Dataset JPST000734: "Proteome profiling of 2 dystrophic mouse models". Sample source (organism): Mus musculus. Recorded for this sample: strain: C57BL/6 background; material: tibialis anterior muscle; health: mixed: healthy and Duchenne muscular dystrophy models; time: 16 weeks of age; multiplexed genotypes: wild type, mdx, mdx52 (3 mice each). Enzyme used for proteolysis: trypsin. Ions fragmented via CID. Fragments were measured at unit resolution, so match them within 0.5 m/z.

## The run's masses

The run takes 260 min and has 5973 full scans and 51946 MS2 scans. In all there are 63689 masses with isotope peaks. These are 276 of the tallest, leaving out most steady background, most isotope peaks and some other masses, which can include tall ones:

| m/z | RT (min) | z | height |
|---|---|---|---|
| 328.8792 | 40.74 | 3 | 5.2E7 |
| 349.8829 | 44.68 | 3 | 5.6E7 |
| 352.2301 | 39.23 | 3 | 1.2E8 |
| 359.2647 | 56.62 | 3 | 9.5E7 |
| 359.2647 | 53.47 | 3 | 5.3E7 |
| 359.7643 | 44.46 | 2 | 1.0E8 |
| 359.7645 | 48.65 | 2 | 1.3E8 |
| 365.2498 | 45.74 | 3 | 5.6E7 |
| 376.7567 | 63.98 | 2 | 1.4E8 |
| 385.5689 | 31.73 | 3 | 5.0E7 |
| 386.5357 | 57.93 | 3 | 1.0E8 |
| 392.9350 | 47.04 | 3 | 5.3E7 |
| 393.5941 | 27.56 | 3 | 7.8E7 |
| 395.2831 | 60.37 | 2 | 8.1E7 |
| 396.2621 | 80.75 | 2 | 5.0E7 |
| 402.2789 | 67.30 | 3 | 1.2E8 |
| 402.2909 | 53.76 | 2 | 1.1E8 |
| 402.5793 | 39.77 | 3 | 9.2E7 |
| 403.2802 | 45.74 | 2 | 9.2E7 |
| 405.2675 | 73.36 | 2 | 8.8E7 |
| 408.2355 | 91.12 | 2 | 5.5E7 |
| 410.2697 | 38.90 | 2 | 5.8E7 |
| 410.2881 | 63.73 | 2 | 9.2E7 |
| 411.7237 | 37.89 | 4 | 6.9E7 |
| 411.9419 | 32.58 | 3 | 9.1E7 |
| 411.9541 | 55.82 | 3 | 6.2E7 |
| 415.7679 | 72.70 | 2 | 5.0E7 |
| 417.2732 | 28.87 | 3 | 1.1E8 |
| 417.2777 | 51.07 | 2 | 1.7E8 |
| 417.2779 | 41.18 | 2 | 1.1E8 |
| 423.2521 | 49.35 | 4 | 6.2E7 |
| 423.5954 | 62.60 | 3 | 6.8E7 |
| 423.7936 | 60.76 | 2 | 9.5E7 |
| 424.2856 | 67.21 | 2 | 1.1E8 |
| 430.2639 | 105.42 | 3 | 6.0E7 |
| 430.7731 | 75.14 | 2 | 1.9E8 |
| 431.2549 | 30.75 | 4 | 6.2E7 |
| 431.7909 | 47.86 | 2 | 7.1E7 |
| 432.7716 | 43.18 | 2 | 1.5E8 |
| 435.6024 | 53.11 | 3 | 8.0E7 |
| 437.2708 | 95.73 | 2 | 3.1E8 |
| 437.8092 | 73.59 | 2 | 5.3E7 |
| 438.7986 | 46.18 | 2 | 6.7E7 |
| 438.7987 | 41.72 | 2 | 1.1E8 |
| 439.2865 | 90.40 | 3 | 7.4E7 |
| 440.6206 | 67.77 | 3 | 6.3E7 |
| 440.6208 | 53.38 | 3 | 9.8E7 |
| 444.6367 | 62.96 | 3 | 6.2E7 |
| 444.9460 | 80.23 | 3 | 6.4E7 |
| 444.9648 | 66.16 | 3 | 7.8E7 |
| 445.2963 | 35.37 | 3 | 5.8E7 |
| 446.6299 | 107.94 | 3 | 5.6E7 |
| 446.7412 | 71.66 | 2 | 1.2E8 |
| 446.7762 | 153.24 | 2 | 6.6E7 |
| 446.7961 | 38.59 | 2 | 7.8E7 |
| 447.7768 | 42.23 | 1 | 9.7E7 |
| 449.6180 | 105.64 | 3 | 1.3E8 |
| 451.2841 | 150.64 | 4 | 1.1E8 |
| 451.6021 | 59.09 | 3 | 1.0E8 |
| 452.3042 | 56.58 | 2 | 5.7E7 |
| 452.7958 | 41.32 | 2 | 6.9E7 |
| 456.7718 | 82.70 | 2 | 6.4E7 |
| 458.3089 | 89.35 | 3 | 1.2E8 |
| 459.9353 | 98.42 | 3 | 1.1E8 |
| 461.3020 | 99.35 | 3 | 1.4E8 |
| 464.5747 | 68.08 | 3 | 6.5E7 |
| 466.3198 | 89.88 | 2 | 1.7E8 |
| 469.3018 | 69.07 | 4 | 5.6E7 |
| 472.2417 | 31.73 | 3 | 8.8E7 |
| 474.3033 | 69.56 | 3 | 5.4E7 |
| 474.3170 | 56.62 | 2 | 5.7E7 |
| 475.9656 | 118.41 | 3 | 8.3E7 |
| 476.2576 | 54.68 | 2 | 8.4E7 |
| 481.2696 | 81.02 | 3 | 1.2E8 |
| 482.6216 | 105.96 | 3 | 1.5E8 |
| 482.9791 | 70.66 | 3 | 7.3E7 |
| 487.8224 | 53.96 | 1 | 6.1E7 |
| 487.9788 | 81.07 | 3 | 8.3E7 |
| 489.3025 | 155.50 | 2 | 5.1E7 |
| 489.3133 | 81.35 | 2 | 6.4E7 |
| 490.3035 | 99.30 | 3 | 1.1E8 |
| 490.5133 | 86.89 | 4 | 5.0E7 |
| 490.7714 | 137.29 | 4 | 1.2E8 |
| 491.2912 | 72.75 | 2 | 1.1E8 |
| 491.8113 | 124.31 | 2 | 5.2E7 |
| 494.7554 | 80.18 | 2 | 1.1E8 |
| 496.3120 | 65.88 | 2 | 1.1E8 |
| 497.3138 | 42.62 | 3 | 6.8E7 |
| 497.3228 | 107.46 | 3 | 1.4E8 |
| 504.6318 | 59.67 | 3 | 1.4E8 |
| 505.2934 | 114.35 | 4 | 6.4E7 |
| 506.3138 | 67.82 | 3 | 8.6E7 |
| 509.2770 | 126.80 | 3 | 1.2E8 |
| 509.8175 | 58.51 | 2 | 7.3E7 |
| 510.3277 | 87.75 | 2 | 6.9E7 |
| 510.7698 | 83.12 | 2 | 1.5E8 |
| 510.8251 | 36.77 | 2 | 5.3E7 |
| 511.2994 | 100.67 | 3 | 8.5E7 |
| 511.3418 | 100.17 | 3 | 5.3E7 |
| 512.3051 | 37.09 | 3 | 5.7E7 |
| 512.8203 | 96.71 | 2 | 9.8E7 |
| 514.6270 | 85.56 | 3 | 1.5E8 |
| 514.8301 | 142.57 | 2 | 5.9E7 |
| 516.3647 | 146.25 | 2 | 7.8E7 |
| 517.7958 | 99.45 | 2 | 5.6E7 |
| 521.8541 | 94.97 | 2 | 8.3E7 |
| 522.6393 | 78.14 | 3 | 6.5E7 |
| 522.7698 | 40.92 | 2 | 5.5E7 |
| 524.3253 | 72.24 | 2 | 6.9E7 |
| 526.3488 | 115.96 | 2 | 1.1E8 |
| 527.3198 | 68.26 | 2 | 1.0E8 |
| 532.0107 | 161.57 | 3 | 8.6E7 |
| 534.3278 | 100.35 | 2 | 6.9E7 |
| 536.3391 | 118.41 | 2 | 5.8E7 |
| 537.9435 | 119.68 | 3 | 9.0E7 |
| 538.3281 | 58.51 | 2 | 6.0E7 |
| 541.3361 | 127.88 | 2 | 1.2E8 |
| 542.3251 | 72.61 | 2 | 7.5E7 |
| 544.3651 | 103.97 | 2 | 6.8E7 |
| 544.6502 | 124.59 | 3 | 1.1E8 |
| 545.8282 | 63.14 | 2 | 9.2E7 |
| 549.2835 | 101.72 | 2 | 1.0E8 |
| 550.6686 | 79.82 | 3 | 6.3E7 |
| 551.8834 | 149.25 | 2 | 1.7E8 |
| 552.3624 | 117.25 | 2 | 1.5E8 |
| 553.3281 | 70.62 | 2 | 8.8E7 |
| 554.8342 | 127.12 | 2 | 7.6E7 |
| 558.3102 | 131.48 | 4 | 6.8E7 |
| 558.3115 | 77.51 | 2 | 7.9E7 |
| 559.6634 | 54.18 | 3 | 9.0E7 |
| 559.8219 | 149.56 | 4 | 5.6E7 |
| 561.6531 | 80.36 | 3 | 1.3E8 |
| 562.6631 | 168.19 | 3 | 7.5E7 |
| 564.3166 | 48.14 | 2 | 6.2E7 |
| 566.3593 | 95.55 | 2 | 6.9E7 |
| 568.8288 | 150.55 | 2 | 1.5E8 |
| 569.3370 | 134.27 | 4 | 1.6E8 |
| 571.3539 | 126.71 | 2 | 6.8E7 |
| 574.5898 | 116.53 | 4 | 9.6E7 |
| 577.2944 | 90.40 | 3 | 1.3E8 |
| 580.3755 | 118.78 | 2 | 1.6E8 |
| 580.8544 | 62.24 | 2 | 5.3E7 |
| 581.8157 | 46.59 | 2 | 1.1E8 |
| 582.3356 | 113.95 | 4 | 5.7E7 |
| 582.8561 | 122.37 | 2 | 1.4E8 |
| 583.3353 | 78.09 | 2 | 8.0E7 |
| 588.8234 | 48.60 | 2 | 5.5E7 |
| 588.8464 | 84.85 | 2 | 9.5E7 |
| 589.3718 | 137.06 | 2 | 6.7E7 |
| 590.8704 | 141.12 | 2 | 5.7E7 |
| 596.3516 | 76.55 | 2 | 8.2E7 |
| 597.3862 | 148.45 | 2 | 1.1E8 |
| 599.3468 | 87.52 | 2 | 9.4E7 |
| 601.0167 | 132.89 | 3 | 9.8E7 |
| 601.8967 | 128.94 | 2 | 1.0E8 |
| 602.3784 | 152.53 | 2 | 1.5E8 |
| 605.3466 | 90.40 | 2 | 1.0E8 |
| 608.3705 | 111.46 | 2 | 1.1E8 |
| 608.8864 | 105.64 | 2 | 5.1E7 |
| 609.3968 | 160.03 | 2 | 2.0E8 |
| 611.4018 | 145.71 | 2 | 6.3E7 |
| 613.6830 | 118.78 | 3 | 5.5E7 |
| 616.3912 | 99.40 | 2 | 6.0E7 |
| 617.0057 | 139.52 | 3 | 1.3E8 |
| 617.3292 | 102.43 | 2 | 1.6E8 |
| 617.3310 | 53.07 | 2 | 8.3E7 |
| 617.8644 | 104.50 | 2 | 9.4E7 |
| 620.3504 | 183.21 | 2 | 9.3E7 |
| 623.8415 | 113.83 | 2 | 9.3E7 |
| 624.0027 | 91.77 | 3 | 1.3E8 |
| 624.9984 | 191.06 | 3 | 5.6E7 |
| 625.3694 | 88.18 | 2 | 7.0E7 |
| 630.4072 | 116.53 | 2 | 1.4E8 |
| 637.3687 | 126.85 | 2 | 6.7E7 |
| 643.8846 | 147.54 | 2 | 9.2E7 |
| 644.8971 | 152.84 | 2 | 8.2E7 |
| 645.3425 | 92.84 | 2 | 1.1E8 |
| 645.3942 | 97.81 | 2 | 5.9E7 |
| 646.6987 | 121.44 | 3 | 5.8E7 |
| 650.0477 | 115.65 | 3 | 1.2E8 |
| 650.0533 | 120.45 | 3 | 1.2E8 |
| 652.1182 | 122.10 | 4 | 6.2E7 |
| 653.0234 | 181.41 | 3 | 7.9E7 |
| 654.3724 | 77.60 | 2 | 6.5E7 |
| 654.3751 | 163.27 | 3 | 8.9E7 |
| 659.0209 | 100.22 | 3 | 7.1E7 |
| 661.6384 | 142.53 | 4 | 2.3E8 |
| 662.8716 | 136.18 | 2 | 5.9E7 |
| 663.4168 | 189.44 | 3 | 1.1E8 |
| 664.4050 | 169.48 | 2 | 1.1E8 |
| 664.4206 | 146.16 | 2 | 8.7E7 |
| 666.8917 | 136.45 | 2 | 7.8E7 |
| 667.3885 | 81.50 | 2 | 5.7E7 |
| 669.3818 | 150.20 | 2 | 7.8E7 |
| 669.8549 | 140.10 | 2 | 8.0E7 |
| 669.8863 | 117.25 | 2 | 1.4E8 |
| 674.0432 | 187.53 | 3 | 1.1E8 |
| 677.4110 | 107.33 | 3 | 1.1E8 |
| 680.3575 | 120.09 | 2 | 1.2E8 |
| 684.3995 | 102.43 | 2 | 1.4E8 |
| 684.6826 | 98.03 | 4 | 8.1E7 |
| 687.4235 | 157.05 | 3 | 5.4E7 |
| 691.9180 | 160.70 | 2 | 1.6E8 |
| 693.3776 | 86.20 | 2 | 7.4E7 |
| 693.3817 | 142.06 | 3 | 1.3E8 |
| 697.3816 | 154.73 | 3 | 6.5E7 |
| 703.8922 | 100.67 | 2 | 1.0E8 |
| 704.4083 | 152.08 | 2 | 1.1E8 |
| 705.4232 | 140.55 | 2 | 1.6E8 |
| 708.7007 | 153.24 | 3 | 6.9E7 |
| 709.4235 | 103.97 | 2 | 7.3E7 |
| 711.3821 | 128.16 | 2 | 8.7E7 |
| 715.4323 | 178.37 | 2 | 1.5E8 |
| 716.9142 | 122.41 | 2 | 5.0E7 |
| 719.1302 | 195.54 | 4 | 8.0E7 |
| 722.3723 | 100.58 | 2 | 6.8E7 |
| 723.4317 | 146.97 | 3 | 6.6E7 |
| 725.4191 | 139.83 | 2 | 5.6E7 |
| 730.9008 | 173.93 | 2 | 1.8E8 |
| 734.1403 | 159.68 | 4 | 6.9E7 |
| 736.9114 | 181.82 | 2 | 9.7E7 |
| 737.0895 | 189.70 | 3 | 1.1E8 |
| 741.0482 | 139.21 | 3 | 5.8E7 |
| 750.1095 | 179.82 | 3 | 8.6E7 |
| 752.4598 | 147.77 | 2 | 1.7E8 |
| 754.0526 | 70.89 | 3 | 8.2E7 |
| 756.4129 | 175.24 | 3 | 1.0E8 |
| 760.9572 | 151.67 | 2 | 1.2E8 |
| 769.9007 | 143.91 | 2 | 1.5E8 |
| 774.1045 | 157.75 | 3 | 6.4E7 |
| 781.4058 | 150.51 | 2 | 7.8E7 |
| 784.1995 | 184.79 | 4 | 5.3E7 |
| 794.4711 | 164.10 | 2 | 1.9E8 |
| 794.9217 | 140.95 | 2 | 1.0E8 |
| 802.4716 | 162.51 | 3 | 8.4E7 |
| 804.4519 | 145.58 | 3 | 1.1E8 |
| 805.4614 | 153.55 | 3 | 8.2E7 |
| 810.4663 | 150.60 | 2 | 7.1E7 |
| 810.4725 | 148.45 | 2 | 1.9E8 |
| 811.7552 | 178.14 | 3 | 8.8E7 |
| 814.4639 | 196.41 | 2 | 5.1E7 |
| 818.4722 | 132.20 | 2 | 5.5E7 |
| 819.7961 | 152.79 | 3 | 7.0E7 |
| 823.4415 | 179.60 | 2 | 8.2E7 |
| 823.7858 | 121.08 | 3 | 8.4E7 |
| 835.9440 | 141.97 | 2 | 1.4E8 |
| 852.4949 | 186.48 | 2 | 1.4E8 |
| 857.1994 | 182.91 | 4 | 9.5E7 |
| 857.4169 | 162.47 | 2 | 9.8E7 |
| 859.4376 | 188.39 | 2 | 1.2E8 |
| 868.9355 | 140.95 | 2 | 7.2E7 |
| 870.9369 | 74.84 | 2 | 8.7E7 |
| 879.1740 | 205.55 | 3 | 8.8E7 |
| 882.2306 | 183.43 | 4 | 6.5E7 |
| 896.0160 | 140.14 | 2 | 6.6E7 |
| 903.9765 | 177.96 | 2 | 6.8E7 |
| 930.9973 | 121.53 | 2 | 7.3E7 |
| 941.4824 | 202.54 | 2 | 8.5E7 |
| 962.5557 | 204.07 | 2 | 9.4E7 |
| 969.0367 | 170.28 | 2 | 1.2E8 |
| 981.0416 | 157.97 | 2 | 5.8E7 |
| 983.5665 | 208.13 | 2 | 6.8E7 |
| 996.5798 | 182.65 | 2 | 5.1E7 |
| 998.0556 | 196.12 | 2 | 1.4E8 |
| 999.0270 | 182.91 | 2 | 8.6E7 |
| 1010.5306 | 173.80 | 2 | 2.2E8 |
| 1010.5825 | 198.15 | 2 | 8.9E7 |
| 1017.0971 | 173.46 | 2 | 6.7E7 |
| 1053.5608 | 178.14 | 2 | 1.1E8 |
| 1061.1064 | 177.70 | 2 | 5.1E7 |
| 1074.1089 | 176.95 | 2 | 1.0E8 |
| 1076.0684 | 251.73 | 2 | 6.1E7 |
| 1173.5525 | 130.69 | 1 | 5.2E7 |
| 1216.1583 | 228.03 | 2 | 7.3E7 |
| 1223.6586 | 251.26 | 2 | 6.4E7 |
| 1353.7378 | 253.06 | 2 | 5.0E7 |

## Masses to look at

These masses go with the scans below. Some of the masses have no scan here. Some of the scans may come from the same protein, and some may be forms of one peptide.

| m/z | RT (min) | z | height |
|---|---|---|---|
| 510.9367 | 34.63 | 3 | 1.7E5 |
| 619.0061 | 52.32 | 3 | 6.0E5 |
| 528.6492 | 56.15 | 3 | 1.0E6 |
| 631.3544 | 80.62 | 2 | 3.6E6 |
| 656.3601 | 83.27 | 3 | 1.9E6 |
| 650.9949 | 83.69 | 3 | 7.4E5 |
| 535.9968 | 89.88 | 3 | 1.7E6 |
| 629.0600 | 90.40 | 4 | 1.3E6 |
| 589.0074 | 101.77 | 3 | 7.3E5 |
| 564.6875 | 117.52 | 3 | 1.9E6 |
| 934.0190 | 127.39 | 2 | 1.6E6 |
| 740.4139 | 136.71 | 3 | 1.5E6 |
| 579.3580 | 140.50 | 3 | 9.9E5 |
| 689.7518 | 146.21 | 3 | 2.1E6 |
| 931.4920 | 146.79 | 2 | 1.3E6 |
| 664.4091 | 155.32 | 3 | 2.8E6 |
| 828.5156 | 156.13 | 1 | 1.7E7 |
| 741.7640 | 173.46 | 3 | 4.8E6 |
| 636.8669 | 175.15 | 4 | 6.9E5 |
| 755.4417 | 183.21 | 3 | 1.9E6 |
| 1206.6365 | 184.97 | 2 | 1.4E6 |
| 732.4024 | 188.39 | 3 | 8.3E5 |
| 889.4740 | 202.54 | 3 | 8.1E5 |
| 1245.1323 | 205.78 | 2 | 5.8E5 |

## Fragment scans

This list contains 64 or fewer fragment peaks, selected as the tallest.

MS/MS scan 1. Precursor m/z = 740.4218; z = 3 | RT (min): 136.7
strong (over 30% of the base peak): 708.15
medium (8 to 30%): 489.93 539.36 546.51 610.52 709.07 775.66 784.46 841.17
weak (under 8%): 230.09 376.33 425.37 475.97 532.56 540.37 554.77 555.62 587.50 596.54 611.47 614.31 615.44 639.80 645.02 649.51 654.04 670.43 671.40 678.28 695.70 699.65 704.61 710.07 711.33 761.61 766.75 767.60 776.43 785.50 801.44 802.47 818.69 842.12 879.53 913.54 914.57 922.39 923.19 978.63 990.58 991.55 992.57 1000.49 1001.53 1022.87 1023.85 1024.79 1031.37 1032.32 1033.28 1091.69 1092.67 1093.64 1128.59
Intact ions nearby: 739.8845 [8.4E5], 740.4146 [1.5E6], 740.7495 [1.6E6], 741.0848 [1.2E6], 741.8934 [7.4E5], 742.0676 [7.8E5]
Peak annotations: y1 376.33, b3^2+ 425.37, b4^2+ 489.93, y2 539.36, y2 isotope 540.37, b5^2+ 546.51, b1 587.50, b6^2+ 610.52, b7^2+ 654.04, y3 670.43, y3 isotope 671.40, b9^2+ 775.66, y4 784.46, y4 isotope 785.50, b10^2+ 841.17, y5 913.54, y5 isotope 914.57, b4 978.63, y6 1000.49, y6 isotope 1001.53, b5 1091.69, b5 isotope 1092.67, y7 1128.59
Interpretation: [TMT6plex]-K[TMT6plex]VYELQSENMYK[TMT6plex]
Chance of being right: 90%
From: Nebulin (Neb, A0A571BF58)

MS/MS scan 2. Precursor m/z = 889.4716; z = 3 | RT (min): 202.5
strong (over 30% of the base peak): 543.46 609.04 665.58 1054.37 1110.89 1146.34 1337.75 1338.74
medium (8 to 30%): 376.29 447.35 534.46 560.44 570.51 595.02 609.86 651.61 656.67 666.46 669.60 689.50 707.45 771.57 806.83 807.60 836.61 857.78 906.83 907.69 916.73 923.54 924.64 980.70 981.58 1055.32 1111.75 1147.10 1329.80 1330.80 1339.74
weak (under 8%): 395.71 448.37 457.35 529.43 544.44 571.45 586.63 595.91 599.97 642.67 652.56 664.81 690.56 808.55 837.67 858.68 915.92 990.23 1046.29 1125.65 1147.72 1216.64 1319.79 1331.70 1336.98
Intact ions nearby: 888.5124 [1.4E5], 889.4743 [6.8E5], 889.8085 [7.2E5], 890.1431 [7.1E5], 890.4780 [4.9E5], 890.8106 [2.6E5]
Peak annotations: y1 376.29, y2 447.35, y2 isotope 448.37, b2 457.35, b7^2+ or y3-17 543.46, y3 560.44, b3 570.51, b3 isotope 571.45, b8^2+ 609.04, b9^2+ 665.58, y10^2+ 669.60, y4 689.50, y4 isotope 690.56, b4 707.45, b11^2+ 771.57, b12^2+ 806.83, b5 808.55, y5 836.61, y5 isotope 837.67, b14^2+ 915.92, y6 923.54, y6 isotope 924.64, y15^2+ or b15-18^2+ 980.70, b16^2+ 1054.37, b17^2+ 1110.89, y8 1125.65, b18^2+ 1146.34, b8 1216.64, y10-18 1319.79, b9 1329.80, b9 isotope 1330.80, y10 1337.75, y10 isotope 1338.74
Interpretation: [TMT6plex]-NIIHTYNMLPDAMSFELAK[TMT6plex]
Chance of being right: 99%
From: Nebulin (Neb, A0A571BF58)

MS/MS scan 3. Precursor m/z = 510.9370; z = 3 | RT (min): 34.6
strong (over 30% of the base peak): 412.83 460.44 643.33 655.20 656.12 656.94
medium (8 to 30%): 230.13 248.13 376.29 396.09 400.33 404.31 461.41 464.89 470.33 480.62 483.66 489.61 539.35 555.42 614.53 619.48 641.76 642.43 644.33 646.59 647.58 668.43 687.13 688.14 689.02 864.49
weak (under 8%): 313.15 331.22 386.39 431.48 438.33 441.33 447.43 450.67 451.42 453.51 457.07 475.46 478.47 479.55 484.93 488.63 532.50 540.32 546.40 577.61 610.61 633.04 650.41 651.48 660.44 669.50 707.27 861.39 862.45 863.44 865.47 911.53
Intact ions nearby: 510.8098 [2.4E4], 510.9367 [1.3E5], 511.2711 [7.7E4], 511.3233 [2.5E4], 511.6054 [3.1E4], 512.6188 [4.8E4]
Peak annotations: y1 376.29, y4^2+ 412.83, y5^2+ 470.33, y2 539.35, y2 isotope 540.32, y3-18 650.41, y3 668.43, y3 isotope 669.50, b4 707.27
Interpretation: [TMT6plex]-M[Oxidation]QSDREYK[TMT6plex]
Chance of being right: 99%
From: Nebulin (Neb, A0A571BF58)

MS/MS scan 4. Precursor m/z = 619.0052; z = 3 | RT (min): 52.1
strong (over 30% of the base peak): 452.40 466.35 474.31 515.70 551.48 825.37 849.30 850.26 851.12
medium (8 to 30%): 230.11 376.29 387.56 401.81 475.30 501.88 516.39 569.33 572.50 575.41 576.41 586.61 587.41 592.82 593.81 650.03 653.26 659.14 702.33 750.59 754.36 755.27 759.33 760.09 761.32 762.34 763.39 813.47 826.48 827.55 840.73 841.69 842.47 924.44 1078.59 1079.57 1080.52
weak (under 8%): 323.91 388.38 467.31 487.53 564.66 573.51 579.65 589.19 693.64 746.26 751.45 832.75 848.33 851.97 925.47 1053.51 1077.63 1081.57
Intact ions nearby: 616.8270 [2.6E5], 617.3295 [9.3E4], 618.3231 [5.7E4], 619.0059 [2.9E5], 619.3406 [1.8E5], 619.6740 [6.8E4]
Peak annotations: b3^2+ 401.81, y3 452.40, b4^2+ 466.35, b5^2+ 515.70, b6^2+ 551.48, b1 587.41, b7-18^2+ 592.82, b8-18^2+ 650.03, y5 653.26, b8^2+ 659.14, b9^2+ 702.33, b10-18^2+ 750.59, y6 754.36, y6 isotope 755.27, b10^2+ 759.33, y7 825.37, y7 isotope 826.48, y8 924.44, y8 isotope 925.47, y9 1053.51
Interpretation: [TMT6plex]-K[TMT6plex]SQEVATNSNYR
Chance of being right: 99%
From: Nebulin (Neb, A0A571BF58)

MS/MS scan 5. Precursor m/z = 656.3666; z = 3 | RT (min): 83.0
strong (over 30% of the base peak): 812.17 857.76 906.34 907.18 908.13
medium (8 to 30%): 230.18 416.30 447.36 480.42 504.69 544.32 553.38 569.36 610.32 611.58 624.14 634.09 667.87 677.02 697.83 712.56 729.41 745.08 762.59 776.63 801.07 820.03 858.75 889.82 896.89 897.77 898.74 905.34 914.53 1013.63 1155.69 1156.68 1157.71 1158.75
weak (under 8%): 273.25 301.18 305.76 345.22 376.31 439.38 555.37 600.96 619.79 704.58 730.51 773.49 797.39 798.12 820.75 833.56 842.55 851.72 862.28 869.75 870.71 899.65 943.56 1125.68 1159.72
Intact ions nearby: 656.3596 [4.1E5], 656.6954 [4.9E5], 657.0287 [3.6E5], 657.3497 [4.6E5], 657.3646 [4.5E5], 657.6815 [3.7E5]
Peak annotations: b1 345.22, b2 416.30, b3 544.32, y8^2+ 619.79, y9^2+ 677.02, y10^2+ 712.56, b5 729.41, b5 isotope 730.51, y11^2+ 776.63, y12^2+ 812.17, b6 842.55, b12^2+ 896.89, b7 943.56, y7 1125.68, b9 1158.75, b9 isotope 1159.72
Interpretation: [TMT6plex]-DAQANITNTNYK[TMT6plex]R
Chance of being right: 90%
From: Nebulin (Neb, A0A571BF58)

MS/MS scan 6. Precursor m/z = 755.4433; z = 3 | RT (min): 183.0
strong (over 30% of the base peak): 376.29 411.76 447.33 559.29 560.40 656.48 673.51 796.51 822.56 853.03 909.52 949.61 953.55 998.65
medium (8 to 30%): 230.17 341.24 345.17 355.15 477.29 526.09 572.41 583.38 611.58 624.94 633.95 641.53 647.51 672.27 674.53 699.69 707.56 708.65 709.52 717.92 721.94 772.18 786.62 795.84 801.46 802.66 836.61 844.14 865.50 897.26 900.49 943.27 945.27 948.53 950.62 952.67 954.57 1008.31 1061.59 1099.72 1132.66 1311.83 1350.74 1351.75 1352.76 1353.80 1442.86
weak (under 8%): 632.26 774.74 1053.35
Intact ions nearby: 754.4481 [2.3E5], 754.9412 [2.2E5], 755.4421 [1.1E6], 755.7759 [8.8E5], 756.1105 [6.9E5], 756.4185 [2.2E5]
Peak annotations: b2^2+ 230.17, b4^2+ 355.15, y1 376.29, b5^2+ 411.76, y2 447.33, b6^2+ 477.29, b7^2+ 526.09, y3 560.40, b3 572.41, b8^2+ 583.38, b9-18^2+ 624.94, b9^2+ 633.95, y10-18^2+ 647.51, y10^2+ 656.48, y4 673.51, y4 isotope 674.53, b4 709.52, y11^2+ 721.94, y5 786.62, b12^2+ 796.51, b5 822.56, b13-18^2+ 844.14, b13^2+ 853.03, b14-18^2+ 900.49, b14^2+ 909.52, b15^2+ 945.27, b6 953.55, b6 isotope 954.57, y7 998.65, y8 1099.72, y10 1311.83, y11 1442.86
Interpretation: [TMT6plex]-TQIHIMPDTPDIILAK[TMT6plex]
Chance of being right: 99%
From: Nebulin (Neb, A0A571BF58)

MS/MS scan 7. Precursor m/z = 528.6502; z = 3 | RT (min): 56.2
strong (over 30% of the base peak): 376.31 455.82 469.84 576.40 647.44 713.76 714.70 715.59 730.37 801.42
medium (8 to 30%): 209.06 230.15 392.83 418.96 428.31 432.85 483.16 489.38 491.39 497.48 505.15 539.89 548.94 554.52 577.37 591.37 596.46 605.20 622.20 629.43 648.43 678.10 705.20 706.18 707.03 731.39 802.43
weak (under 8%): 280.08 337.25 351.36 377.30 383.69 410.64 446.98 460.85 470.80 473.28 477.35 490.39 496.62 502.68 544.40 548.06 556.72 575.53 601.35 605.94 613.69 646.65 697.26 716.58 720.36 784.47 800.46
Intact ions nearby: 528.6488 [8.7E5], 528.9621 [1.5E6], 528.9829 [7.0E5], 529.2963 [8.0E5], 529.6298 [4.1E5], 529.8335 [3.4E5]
Peak annotations: y1 376.31, y1 isotope 377.30, b3^2+ 432.85, y2 477.35, b4^2+ 497.48, b5^2+ 554.52, y3 591.37, b6^2+ 605.20, y4 720.36
Interpretation: [TMT6plex]-K[TMT6plex]NYENTK[TMT6plex]
Chance of being right: 90%
From: Nebulin (Neb, A0A571BF58)

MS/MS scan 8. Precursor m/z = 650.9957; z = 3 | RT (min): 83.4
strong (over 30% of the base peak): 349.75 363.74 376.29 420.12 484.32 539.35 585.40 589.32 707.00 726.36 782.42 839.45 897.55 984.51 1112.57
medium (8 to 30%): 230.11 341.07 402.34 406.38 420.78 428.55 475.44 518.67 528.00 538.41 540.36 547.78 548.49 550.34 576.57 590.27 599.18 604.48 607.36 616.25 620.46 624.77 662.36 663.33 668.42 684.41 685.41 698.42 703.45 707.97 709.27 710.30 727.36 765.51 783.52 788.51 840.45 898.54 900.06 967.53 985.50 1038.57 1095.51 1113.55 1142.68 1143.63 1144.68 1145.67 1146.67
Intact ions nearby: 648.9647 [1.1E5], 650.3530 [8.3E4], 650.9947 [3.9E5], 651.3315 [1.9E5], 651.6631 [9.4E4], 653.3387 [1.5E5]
Peak annotations: b4^2+ 363.74, y1 376.29, b5^2+ 420.12, b6-18^2+ or b2 475.44, b6^2+ 484.32, b7^2+ 528.00, y2 539.35, y2 isotope 540.36, b8^2+ 585.40, b3 589.32, b3 isotope 590.27, y3 668.42, b10^2+ 707.00, b4 726.36, b4 isotope 727.36, y4 782.42, y4 isotope 783.52, b11^2+ 788.51, b5 839.45, b5 isotope 840.45, y5 897.55, y5 isotope 898.54, b6 967.53, y6 984.51, y6 isotope 985.50, y7-17 1095.51, y7 1112.57, y7 isotope 1113.55
Interpretation: [TMT6plex]-NMNHIQSDNEYK[TMT6plex]
Chance of being right: 99%
From: Nebulin (Neb, A0A571BF58)

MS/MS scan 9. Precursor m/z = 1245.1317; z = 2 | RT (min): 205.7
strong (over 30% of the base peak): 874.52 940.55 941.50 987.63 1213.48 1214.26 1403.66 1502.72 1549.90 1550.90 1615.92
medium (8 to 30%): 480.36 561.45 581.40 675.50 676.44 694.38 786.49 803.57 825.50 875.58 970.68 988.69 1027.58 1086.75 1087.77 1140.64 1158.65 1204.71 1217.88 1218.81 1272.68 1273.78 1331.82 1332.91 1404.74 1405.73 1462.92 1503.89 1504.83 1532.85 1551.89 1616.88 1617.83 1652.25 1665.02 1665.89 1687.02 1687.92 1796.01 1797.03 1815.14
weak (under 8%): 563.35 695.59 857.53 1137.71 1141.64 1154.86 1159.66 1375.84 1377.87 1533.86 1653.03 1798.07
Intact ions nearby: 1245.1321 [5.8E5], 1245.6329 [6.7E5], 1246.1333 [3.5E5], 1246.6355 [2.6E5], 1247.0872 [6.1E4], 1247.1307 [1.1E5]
Peak annotations: b2 480.36, y3 561.45, b3-18 563.35, b3 581.40, y4 675.50, b4 694.38, y5-17 786.49, y5 803.57, b5 825.50, y6-17 857.53, y6 874.52, y6 isotope 875.58, b6 940.55, b6 isotope 941.50, y7-17 970.68, y7 987.63, y7 isotope 988.69, b7 1027.58, y8 1086.75, y8 isotope 1087.77, b8-18 1140.64, b8-18 isotope 1141.64, b8 1158.65, b8 isotope 1159.66, y9 1217.88, b9 1272.68, b9 isotope 1273.78, y10 1331.82, y10 isotope 1332.91, a10 1375.84, b10 1403.66, b10 isotope 1404.74, y11 1462.92, b11 1502.72, b11 isotope 1503.89, y12-17 1532.85, y12-17 isotope 1533.86, y12 1549.90, y12 isotope 1550.90, b12 1615.92, b12 isotope 1616.88, y13 1665.02, y13 isotope 1665.89, b13 1687.02, b13 isotope 1687.92, y14 1796.01, y14 isotope 1797.03
Interpretation: [TMT6plex]-YSTLMDSMNMVLAQNNAK[TMT6plex]
Chance of being right: 99%
From: Nebulin (Neb, A0A571BF58)

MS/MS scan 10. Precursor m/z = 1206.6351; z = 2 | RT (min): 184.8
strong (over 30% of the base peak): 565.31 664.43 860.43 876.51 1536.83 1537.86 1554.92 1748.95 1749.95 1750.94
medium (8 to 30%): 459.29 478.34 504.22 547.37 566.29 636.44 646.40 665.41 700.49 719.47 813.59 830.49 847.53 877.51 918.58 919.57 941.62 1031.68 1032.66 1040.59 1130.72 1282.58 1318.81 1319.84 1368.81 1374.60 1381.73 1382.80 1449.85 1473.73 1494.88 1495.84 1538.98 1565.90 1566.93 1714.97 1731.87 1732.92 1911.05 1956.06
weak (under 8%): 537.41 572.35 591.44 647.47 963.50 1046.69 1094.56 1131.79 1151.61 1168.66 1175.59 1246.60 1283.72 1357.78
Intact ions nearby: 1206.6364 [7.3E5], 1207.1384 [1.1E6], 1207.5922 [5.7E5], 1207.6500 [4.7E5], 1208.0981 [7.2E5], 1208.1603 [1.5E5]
Peak annotations: y2-18 459.29, b2 478.34, a3 537.41, b3-18 547.37, b3 565.31, b3 isotope 566.29, y3 591.44, a4 636.44, b4-18 646.40, b4-18 isotope 647.47, b4 664.43, b4 isotope 665.41, y4 719.47, y5-17 830.49, y5 847.53, b6 876.51, b6 isotope 877.51, y6 918.58, y6 isotope 919.57, b7 963.50, y7 1031.68, y7 isotope 1032.66, b8 1094.56, y8 1130.72, y8 isotope 1131.79, b9 1151.61, b10 1282.58, b10 isotope 1283.72, y10 1318.81, y10 isotope 1319.84, b11 1381.73, b11 isotope 1382.80, y11 1449.85, b12 1494.88, b12 isotope 1495.84, y12 1536.83, y12 isotope 1537.86, b13 1565.90, b13 isotope 1566.93, y14-17 1731.87, y14-17 isotope 1732.92, y14 1748.95, y14 isotope 1749.95
Interpretation: [TMT6plex]-FTSVPDSMGMVLAQQNTK[TMT6plex]
Chance of being right: 99%
From: Nebulin (Neb, A0A571BF58)

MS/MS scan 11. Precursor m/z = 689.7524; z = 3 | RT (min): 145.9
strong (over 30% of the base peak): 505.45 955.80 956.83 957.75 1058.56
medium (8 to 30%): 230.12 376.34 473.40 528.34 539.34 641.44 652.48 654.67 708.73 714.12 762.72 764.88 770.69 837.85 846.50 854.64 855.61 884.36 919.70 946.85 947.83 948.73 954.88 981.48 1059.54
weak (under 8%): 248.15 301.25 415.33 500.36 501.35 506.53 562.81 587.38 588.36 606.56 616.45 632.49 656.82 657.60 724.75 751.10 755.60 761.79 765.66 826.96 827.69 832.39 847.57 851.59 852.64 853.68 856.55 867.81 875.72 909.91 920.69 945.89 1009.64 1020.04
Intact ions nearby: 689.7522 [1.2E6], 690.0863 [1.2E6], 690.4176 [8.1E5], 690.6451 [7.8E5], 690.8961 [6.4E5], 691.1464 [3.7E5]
Peak annotations: b1 301.25, y1 376.34, b2 415.33, a3 500.36, y4^2+ 505.45, b3 528.34, y2 539.34, y6^2+ 606.56, b4 641.44, y3 652.48, y7^2+ 656.82, b9^2+ 708.73, y8^2+ 714.12, b5 755.60, b10^2+ 764.88, y9^2+ 770.69, y10^2+ 826.96, b11^2+ 846.50, y11^2+ 884.36, y4 1009.64, b8 1058.56, b8 isotope 1059.54
Interpretation: [TMT6plex]-ANLINTSDK[TMT6plex]LYK[TMT6plex]
Chance of being right: 99%
From: Nebulin (Neb, A0A571BF58)

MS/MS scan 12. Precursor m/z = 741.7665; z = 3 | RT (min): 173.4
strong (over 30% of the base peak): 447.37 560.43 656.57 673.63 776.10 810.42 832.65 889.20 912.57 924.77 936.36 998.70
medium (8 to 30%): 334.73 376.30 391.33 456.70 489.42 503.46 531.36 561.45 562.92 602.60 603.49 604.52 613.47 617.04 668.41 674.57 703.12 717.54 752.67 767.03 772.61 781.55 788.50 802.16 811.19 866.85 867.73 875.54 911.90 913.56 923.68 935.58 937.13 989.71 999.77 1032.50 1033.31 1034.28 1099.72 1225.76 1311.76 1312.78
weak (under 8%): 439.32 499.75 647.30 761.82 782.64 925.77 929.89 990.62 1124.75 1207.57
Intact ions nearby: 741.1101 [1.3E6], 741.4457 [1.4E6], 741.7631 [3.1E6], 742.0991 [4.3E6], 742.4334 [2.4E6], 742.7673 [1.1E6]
Peak annotations: b4^2+ 334.73, y1 376.30, b5^2+ 391.33, y2 447.37, y7^2+ 499.75, a3 503.46, b3 531.36, y3 560.43, y3 isotope 561.45, b8^2+ 562.92, b9-18^2+ 604.52, b9^2+ 613.47, y10-18^2+ 647.30, y10^2+ 656.57, b4 668.41, y4 673.63, y4 isotope 674.57, b11-18^2+ 717.54, b12-18^2+ 767.03, y5 772.61, b12^2+ 776.10, b5 781.55, b5 isotope 782.64, b13^2+ 832.65, b14^2+ 889.20, b6 912.57, b6 isotope 913.56, b15^2+ 924.77, y7 998.70, y7 isotope 999.77, y8 1099.72, b8 1124.75, b9 1225.76, y10 1311.76, y10 isotope 1312.78
Interpretation: [TMT6plex]-TTVHIMPDTPEVILAK[TMT6plex]
Chance of being right: 99%
From: Nebulin (Neb, A0A571BF58)

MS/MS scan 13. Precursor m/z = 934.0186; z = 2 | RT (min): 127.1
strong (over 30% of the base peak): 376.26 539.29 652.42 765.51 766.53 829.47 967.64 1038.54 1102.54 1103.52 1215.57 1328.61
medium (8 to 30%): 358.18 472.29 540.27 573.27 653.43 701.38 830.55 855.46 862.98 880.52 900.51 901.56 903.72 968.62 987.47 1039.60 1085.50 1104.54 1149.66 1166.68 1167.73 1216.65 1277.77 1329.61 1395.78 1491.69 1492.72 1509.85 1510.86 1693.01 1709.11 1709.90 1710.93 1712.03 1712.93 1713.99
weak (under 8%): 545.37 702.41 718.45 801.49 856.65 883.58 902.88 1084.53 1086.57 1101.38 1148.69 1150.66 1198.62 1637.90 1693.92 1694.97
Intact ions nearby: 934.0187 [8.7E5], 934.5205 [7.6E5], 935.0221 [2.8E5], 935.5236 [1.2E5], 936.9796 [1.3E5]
Peak annotations: b1 358.18, y1 376.26, b2 472.29, y2 539.29, y2 isotope 540.27, a3 545.37, b3 573.27, y3 652.42, y3 isotope 653.43, b4 701.38, b4 isotope 702.41, y4 765.51, y4 isotope 766.53, a5 801.49, b5 829.47, b5 isotope 830.55, y5 880.52, b6-17 883.58, b6 900.51, b6 isotope 901.56, y6 967.64, y6 isotope 968.62, b7 987.47, y7 1038.54, y7 isotope 1039.60, b8-18 1084.53, b8-17 1085.50, b8-17 isotope 1086.57, b8 1102.54, b8 isotope 1103.52, y8-18 1148.69, y8-17 1149.66, y8-17 isotope 1150.66, y8 1166.68, y8 isotope 1167.73, b9-17 1198.62, b9 1215.57, b9 isotope 1216.65, y9-17 1277.77, b10 1328.61, b10 isotope 1329.61, y10 1395.78, b11 1491.69, b11 isotope 1492.72, y11 1509.85, y11 isotope 1510.86
Interpretation: [TMT6plex]-QNTQQASDILYK[TMT6plex]
Chance of being right: 99%
From: Nebulin (Neb, A0A571BF58)

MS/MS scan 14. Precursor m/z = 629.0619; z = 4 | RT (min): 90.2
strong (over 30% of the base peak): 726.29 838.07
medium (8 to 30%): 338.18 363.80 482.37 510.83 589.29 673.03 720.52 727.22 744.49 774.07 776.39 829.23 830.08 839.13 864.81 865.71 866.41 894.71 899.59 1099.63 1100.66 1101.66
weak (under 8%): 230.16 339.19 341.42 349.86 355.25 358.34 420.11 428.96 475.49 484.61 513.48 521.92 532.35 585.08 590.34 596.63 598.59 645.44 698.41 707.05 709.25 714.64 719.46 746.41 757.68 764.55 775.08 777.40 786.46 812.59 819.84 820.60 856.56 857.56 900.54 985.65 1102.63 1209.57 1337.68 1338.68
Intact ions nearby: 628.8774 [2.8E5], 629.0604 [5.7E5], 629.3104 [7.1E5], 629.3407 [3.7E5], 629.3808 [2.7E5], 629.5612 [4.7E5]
Relative to scan 8, this peptide measures about 562.25 Da heavier. The peaks in common include that scan's b3, b4, b4^2+ and b10^2+.
Peak annotations: y2 338.18, b4^2+ 363.80, b3 589.29, b3 isotope 590.34, y8^2+ 673.03, b10^2+ 707.05, b4-17 709.25, b4 726.29, b4 isotope 727.22, y10^2+ 774.07, y11-18^2+ or y11-17^2+ 829.23, y11^2+ 838.07, y12^2+ 894.71
Interpretation: [TMT6plex]-NMNHIQSDNEYK[TMT6plex]QDYR
Chance of being right: 99%
From: Nebulin (Neb, A0A571BF58)

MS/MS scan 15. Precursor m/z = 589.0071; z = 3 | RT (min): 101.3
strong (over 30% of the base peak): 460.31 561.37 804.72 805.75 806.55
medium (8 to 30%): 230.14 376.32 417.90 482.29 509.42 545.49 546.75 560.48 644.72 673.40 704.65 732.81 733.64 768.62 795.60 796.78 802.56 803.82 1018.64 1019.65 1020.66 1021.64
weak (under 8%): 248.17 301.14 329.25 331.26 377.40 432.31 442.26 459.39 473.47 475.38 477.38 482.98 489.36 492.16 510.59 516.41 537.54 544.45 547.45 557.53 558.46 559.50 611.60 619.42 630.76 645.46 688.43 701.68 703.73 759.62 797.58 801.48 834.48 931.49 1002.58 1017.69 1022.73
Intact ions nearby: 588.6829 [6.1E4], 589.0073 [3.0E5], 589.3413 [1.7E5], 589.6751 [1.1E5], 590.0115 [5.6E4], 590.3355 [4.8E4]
Peak annotations: b1 301.14, y1 376.32, y1 isotope 377.40, y3^2+ 417.90, y2-18 459.39, y2-17 460.31, y2 477.38, y4^2+ 482.29, a3 516.41, b3 544.45, y5^2+ 546.75, y6^2+ 611.60, b7^2+ 644.72, b4 673.40, y7^2+ 704.65, y8^2+ 732.81, b5 802.56, y3 834.48, b6 931.49
Interpretation: [TMT6plex]-AGWEEEK[TMT6plex]TK[TMT6plex]
Chance of being right: 99%
From: Nebulin (Neb, A0A571BF58)

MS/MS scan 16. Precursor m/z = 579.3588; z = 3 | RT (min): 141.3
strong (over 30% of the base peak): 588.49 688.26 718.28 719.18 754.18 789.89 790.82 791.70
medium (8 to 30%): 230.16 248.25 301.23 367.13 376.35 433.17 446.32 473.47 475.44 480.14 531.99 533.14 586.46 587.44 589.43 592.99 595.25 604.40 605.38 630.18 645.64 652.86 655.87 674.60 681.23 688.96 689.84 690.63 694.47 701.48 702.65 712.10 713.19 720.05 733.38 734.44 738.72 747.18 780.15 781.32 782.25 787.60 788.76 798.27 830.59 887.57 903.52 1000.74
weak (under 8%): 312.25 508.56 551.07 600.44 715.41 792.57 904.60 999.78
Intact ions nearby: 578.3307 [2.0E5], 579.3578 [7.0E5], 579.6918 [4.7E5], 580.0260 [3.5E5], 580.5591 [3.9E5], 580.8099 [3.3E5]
Peak annotations: b1 301.23, y1 376.35, y4^2+ 475.44, y5^2+ 531.99, y6^2+ 588.49, y7^2+ 652.86, b4 674.60, b8^2+ 681.23, y8^2+ 718.28, b5 787.60
Interpretation: [TMT6plex]-AMEIISEK[TMT6plex]K[TMT6plex]
Chance of being right: 99%
From: Nebulin (Neb, A0A571BF58)

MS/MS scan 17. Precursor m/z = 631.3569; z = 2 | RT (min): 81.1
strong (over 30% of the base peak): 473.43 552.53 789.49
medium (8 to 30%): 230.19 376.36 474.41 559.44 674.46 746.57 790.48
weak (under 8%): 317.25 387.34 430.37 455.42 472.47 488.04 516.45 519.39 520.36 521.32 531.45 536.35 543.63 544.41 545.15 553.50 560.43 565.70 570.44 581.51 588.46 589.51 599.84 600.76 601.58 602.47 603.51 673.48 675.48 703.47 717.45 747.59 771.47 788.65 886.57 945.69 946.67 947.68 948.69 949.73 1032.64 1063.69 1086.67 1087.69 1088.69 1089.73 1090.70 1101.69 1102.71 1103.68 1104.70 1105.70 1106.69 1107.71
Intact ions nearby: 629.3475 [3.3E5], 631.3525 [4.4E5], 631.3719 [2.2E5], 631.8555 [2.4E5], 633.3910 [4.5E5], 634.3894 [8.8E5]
Peak annotations: b1 317.25, y1 376.36, b2 430.37, y2 473.43, y2 isotope 474.41, b3 559.44, b3 isotope 560.43, y3 588.46, y3 isotope 589.51, b4 674.46, b4 isotope 675.48, b5-18 771.47, b5 789.49, b5 isotope 790.48, b6 886.57, y6 945.69
Interpretation: [TMT6plex]-SLEDDPK[TMT6plex]
Chance of being right: 99%
From: Nebulin (Neb, A0A571BF58)

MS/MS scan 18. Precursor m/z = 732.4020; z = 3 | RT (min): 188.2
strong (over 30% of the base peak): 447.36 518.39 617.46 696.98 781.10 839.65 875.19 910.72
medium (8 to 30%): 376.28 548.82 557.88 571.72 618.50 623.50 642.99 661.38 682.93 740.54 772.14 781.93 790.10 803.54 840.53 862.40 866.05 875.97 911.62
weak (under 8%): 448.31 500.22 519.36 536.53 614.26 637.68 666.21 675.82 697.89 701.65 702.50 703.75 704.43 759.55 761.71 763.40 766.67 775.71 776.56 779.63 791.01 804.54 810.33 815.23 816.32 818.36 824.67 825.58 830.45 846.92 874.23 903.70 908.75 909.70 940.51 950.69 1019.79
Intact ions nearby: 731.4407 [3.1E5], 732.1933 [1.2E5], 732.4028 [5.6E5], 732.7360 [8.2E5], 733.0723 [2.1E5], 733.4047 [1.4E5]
Peak annotations: y1 376.28, y2 447.36, y2 isotope 448.31, y3 518.39, y3 isotope 519.36, b8-18^2+ 548.82, b8^2+ 557.88, y4 617.46, y4 isotope 618.50, b9^2+ 623.50, b10^2+ or y11^2+ 696.98, b11^2+ 740.54, b12-18^2+ 781.10, b12^2+ 790.10, y6 803.54, y6 isotope 804.54, b13^2+ 839.65, b14-18^2+ 866.05, b14^2+ 875.19, b15^2+ 910.72, y7 950.69
Interpretation: [TMT6plex]-TSFHTPVDMFSVVAAK[TMT6plex]
Chance of being right: 99%
From: Nebulin (Neb, A0A571BF58)

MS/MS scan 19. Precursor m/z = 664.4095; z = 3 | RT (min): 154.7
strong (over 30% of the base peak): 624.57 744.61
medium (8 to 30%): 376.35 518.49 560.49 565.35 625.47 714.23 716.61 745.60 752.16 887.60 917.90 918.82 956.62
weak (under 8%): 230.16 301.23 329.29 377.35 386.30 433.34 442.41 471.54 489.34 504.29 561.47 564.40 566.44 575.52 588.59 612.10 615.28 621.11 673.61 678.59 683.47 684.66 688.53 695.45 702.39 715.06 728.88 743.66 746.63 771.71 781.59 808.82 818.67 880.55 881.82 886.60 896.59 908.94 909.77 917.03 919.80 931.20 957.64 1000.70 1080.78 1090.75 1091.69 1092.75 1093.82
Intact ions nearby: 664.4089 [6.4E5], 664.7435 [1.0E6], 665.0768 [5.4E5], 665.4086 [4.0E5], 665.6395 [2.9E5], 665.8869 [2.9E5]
Peak annotations: y1 376.35, y1 isotope 377.35, y2 489.34, b5^2+ 518.49, y3 560.49, y3 isotope 561.47, b3 565.35, b3 isotope 566.44, b7^2+ 624.57, y4 673.61, y9^2+ 714.23, b9^2+ 716.61, y5 744.61, y5 isotope 745.60, b10^2+ 752.16, y7 956.62, y7 isotope 957.64
Interpretation: [TMT6plex]-GYDLK[TMT6plex]PDAIAIK[TMT6plex]
Chance of being right: 99%
From: Nebulin (Neb, A0A571BF58)

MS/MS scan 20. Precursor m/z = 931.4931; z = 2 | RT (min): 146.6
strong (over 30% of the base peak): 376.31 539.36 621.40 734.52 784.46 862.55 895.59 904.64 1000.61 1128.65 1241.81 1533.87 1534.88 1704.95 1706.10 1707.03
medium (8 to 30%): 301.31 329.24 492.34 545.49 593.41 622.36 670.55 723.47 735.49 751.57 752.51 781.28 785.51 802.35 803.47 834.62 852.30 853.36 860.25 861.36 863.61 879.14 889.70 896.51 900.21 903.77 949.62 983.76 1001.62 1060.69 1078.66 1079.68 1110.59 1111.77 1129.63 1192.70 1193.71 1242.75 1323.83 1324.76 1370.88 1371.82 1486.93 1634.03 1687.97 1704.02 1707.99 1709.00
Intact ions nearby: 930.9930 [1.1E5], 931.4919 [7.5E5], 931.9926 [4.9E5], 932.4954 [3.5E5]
Compared with scan 1, this peptide measures about 357.27 Da lighter. Shared peaks include that scan's y1, y2, y3, y4, y6 and y7. Shifted by that mass: that scan's b4 to 621.40 (b3 here), b5 to 734.52 (b4 here).
Peak annotations: a1 301.31, b1 329.24, y1 376.31, b2 492.34, y2 539.36, a3 593.41, b3 621.40, b3 isotope 622.36, y3 670.55, b4 734.52, b4 isotope 735.49, y4 784.46, y4 isotope 785.51, a5 834.62, b5 862.55, b5 isotope 863.61, b6 949.62, y6 1000.61, y6 isotope 1001.62, b7-18 1060.69, b7 1078.66, b7 isotope 1079.68, y7-18 1110.59, y7 1128.65, y7 isotope 1129.63, b8 1192.70, b8 isotope 1193.71, y8 1241.81, y8 isotope 1242.75, b9 1323.83, b9 isotope 1324.76, y9 1370.88, y9 isotope 1371.82, b10 1486.93, y10 1533.87, y10 isotope 1534.88
Interpretation: [TMT6plex]-VYELQSENMYK[TMT6plex]
Chance of being right: 99%
From: Nebulin (Neb, A0A571BF58)

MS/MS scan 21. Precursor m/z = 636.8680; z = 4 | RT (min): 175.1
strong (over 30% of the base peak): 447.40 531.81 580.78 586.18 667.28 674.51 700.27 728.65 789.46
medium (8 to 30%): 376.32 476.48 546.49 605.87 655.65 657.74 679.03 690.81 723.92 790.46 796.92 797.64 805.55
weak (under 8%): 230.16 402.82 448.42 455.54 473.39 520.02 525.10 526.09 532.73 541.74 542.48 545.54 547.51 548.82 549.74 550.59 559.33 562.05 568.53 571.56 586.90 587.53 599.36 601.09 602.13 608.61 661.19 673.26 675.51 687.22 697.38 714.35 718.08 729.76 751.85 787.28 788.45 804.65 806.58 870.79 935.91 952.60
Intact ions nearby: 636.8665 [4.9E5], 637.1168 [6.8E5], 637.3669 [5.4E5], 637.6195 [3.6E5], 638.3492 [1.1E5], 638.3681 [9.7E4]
Against scan 17, this peptide measures about 1282.74 Da heavier. The peaks in common include that scan's b3, b5 and y1.
Peak annotations: y1 376.32, y2 447.40, y2 isotope 448.42, b10^3+ 531.81, y3 546.49, y3 isotope 547.51, b3 559.33, b11^3+ 580.78, y11^3+ 586.18, b13^3+ 667.28, y4 674.51, y4 isotope 675.51, b8^2+ 679.03, b14^3+ 700.27, b15^3+ 723.92, b9^2+ 728.65, b5 789.46, b5 isotope 790.46, b10^2+ 796.92, y5 805.55, y5 isotope 806.58, y6 952.60
Interpretation: [TMT6plex]-SLEDDPK[TMT6plex]LVHFMQVAK[TMT6plex]
Chance of being right: 99%
From: Nebulin (Neb, A0A571BF58)

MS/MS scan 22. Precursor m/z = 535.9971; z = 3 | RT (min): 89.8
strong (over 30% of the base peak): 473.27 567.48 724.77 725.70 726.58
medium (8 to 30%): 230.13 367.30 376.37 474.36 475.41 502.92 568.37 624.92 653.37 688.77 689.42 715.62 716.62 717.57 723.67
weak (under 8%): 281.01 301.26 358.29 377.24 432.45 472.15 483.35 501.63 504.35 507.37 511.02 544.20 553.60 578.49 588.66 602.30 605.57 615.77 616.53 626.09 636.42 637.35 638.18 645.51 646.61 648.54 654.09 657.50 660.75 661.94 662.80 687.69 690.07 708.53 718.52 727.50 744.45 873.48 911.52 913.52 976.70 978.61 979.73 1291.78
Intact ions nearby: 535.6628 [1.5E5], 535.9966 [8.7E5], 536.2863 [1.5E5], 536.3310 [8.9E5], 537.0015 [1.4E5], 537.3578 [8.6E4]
Peak annotations: b1 301.26, y2^2+ 367.30, y1 376.37, y1 isotope 377.24, b3 473.27, b3 isotope 474.36, y4^2+ 475.41, b4 544.20, y6^2+ 567.48, y7^2+ 624.92, y8^2+ 653.37, b5 657.50, y2-18 715.62, y2-17 716.62, b6 744.45, b7 873.48
Interpretation: [TMT6plex]-AGDALSEK[TMT6plex]K[TMT6plex]
Chance of being right: 99%
From: Nebulin (Neb, A0A571BF58)

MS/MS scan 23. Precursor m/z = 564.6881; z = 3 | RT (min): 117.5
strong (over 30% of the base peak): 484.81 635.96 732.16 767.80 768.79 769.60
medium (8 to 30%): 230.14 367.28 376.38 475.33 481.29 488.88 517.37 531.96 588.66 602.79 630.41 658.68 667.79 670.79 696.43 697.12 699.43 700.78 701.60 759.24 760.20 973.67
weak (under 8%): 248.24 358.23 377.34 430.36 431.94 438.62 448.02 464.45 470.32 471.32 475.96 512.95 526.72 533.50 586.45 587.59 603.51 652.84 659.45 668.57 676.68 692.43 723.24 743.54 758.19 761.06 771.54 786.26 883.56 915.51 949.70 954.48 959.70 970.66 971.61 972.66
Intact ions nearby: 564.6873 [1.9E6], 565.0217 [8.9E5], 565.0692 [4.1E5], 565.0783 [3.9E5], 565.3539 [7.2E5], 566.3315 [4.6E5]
Peak annotations: y2^2+ 367.28, y1 376.38, y4^2+ 475.33, b3 517.37, y5^2+ 531.96, y6^2+ 588.66, b4 630.41, y8^2+ 696.43, b5 743.54, y4 949.70, b7 959.70
Interpretation: [TMT6plex]-ASEIISEK[TMT6plex]K[TMT6plex]
Chance of being right: 90%
From: Nebulin (Neb, A0A571BF58)

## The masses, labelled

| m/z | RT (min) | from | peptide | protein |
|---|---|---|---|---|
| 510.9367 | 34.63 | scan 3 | [TMT6plex]-M[Oxidation]QSDREYK[TMT6plex] | Neb |
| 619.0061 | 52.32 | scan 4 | [TMT6plex]-K[TMT6plex]SQEVATNSNYR | Neb |
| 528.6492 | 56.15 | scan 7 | [TMT6plex]-K[TMT6plex]NYENTK[TMT6plex] | Neb |
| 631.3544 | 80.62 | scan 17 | [TMT6plex]-SLEDDPK[TMT6plex] | Neb |
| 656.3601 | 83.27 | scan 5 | [TMT6plex]-DAQANITNTNYK[TMT6plex]R | Neb |
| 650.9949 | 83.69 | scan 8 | [TMT6plex]-NMNHIQSDNEYK[TMT6plex] | Neb |
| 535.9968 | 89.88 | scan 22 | [TMT6plex]-AGDALSEK[TMT6plex]K[TMT6plex] | Neb |
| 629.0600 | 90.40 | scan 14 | [TMT6plex]-NMNHIQSDNEYK[TMT6plex]QDYR | Neb |
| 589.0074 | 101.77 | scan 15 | [TMT6plex]-AGWEEEK[TMT6plex]TK[TMT6plex] | Neb |
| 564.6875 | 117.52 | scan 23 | [TMT6plex]-ASEIISEK[TMT6plex]K[TMT6plex] | Neb |
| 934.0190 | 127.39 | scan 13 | [TMT6plex]-QNTQQASDILYK[TMT6plex] | Neb |
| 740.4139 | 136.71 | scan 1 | [TMT6plex]-K[TMT6plex]VYELQSENMYK[TMT6plex] | Neb |
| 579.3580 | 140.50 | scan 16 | [TMT6plex]-AMEIISEK[TMT6plex]K[TMT6plex] | Neb |
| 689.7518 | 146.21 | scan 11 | [TMT6plex]-ANLINTSDK[TMT6plex]LYK[TMT6plex] | Neb |
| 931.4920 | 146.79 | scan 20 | [TMT6plex]-VYELQSENMYK[TMT6plex] | Neb |
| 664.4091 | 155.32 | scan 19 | [TMT6plex]-GYDLK[TMT6plex]PDAIAIK[TMT6plex] | Neb |
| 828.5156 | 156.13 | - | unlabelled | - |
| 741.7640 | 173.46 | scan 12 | [TMT6plex]-TTVHIMPDTPEVILAK[TMT6plex] | Neb |
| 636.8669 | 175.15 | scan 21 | [TMT6plex]-SLEDDPK[TMT6plex]LVHFMQVAK[TMT6plex] | Neb |
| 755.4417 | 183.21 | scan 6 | [TMT6plex]-TQIHIMPDTPDIILAK[TMT6plex] | Neb |
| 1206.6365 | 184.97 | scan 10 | [TMT6plex]-FTSVPDSMGMVLAQQNTK[TMT6plex] | Neb |
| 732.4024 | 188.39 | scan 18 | [TMT6plex]-TSFHTPVDMFSVVAAK[TMT6plex] | Neb |
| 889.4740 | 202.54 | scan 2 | [TMT6plex]-NIIHTYNMLPDAMSFELAK[TMT6plex] | Neb |
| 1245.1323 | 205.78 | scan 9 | [TMT6plex]-YSTLMDSMNMVLAQNNAK[TMT6plex] | Neb |

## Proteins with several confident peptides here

- Scans 1, 2, 3, 4, 5, 6, 7, 8, 9, 10, 11, 12, 13, 14, 15, 16, 17, 18, 19, 20, 21, 22 and 23: 23 peptides of Nebulin (Neb, A0A571BF58). These scans cover residues 1214-1222, 1246-1257, 1367-1373, 1476-1493, 1634-1645, 1781-1801, 1831-1846, 1862-1877, 1890-1908, 1946-1954, 1964-1981, 2091-2098, 2122-2134, 2153-2168, 2397-2408, 2433-2441, 2484-2511 and 2727-2742 of its 7523 residues.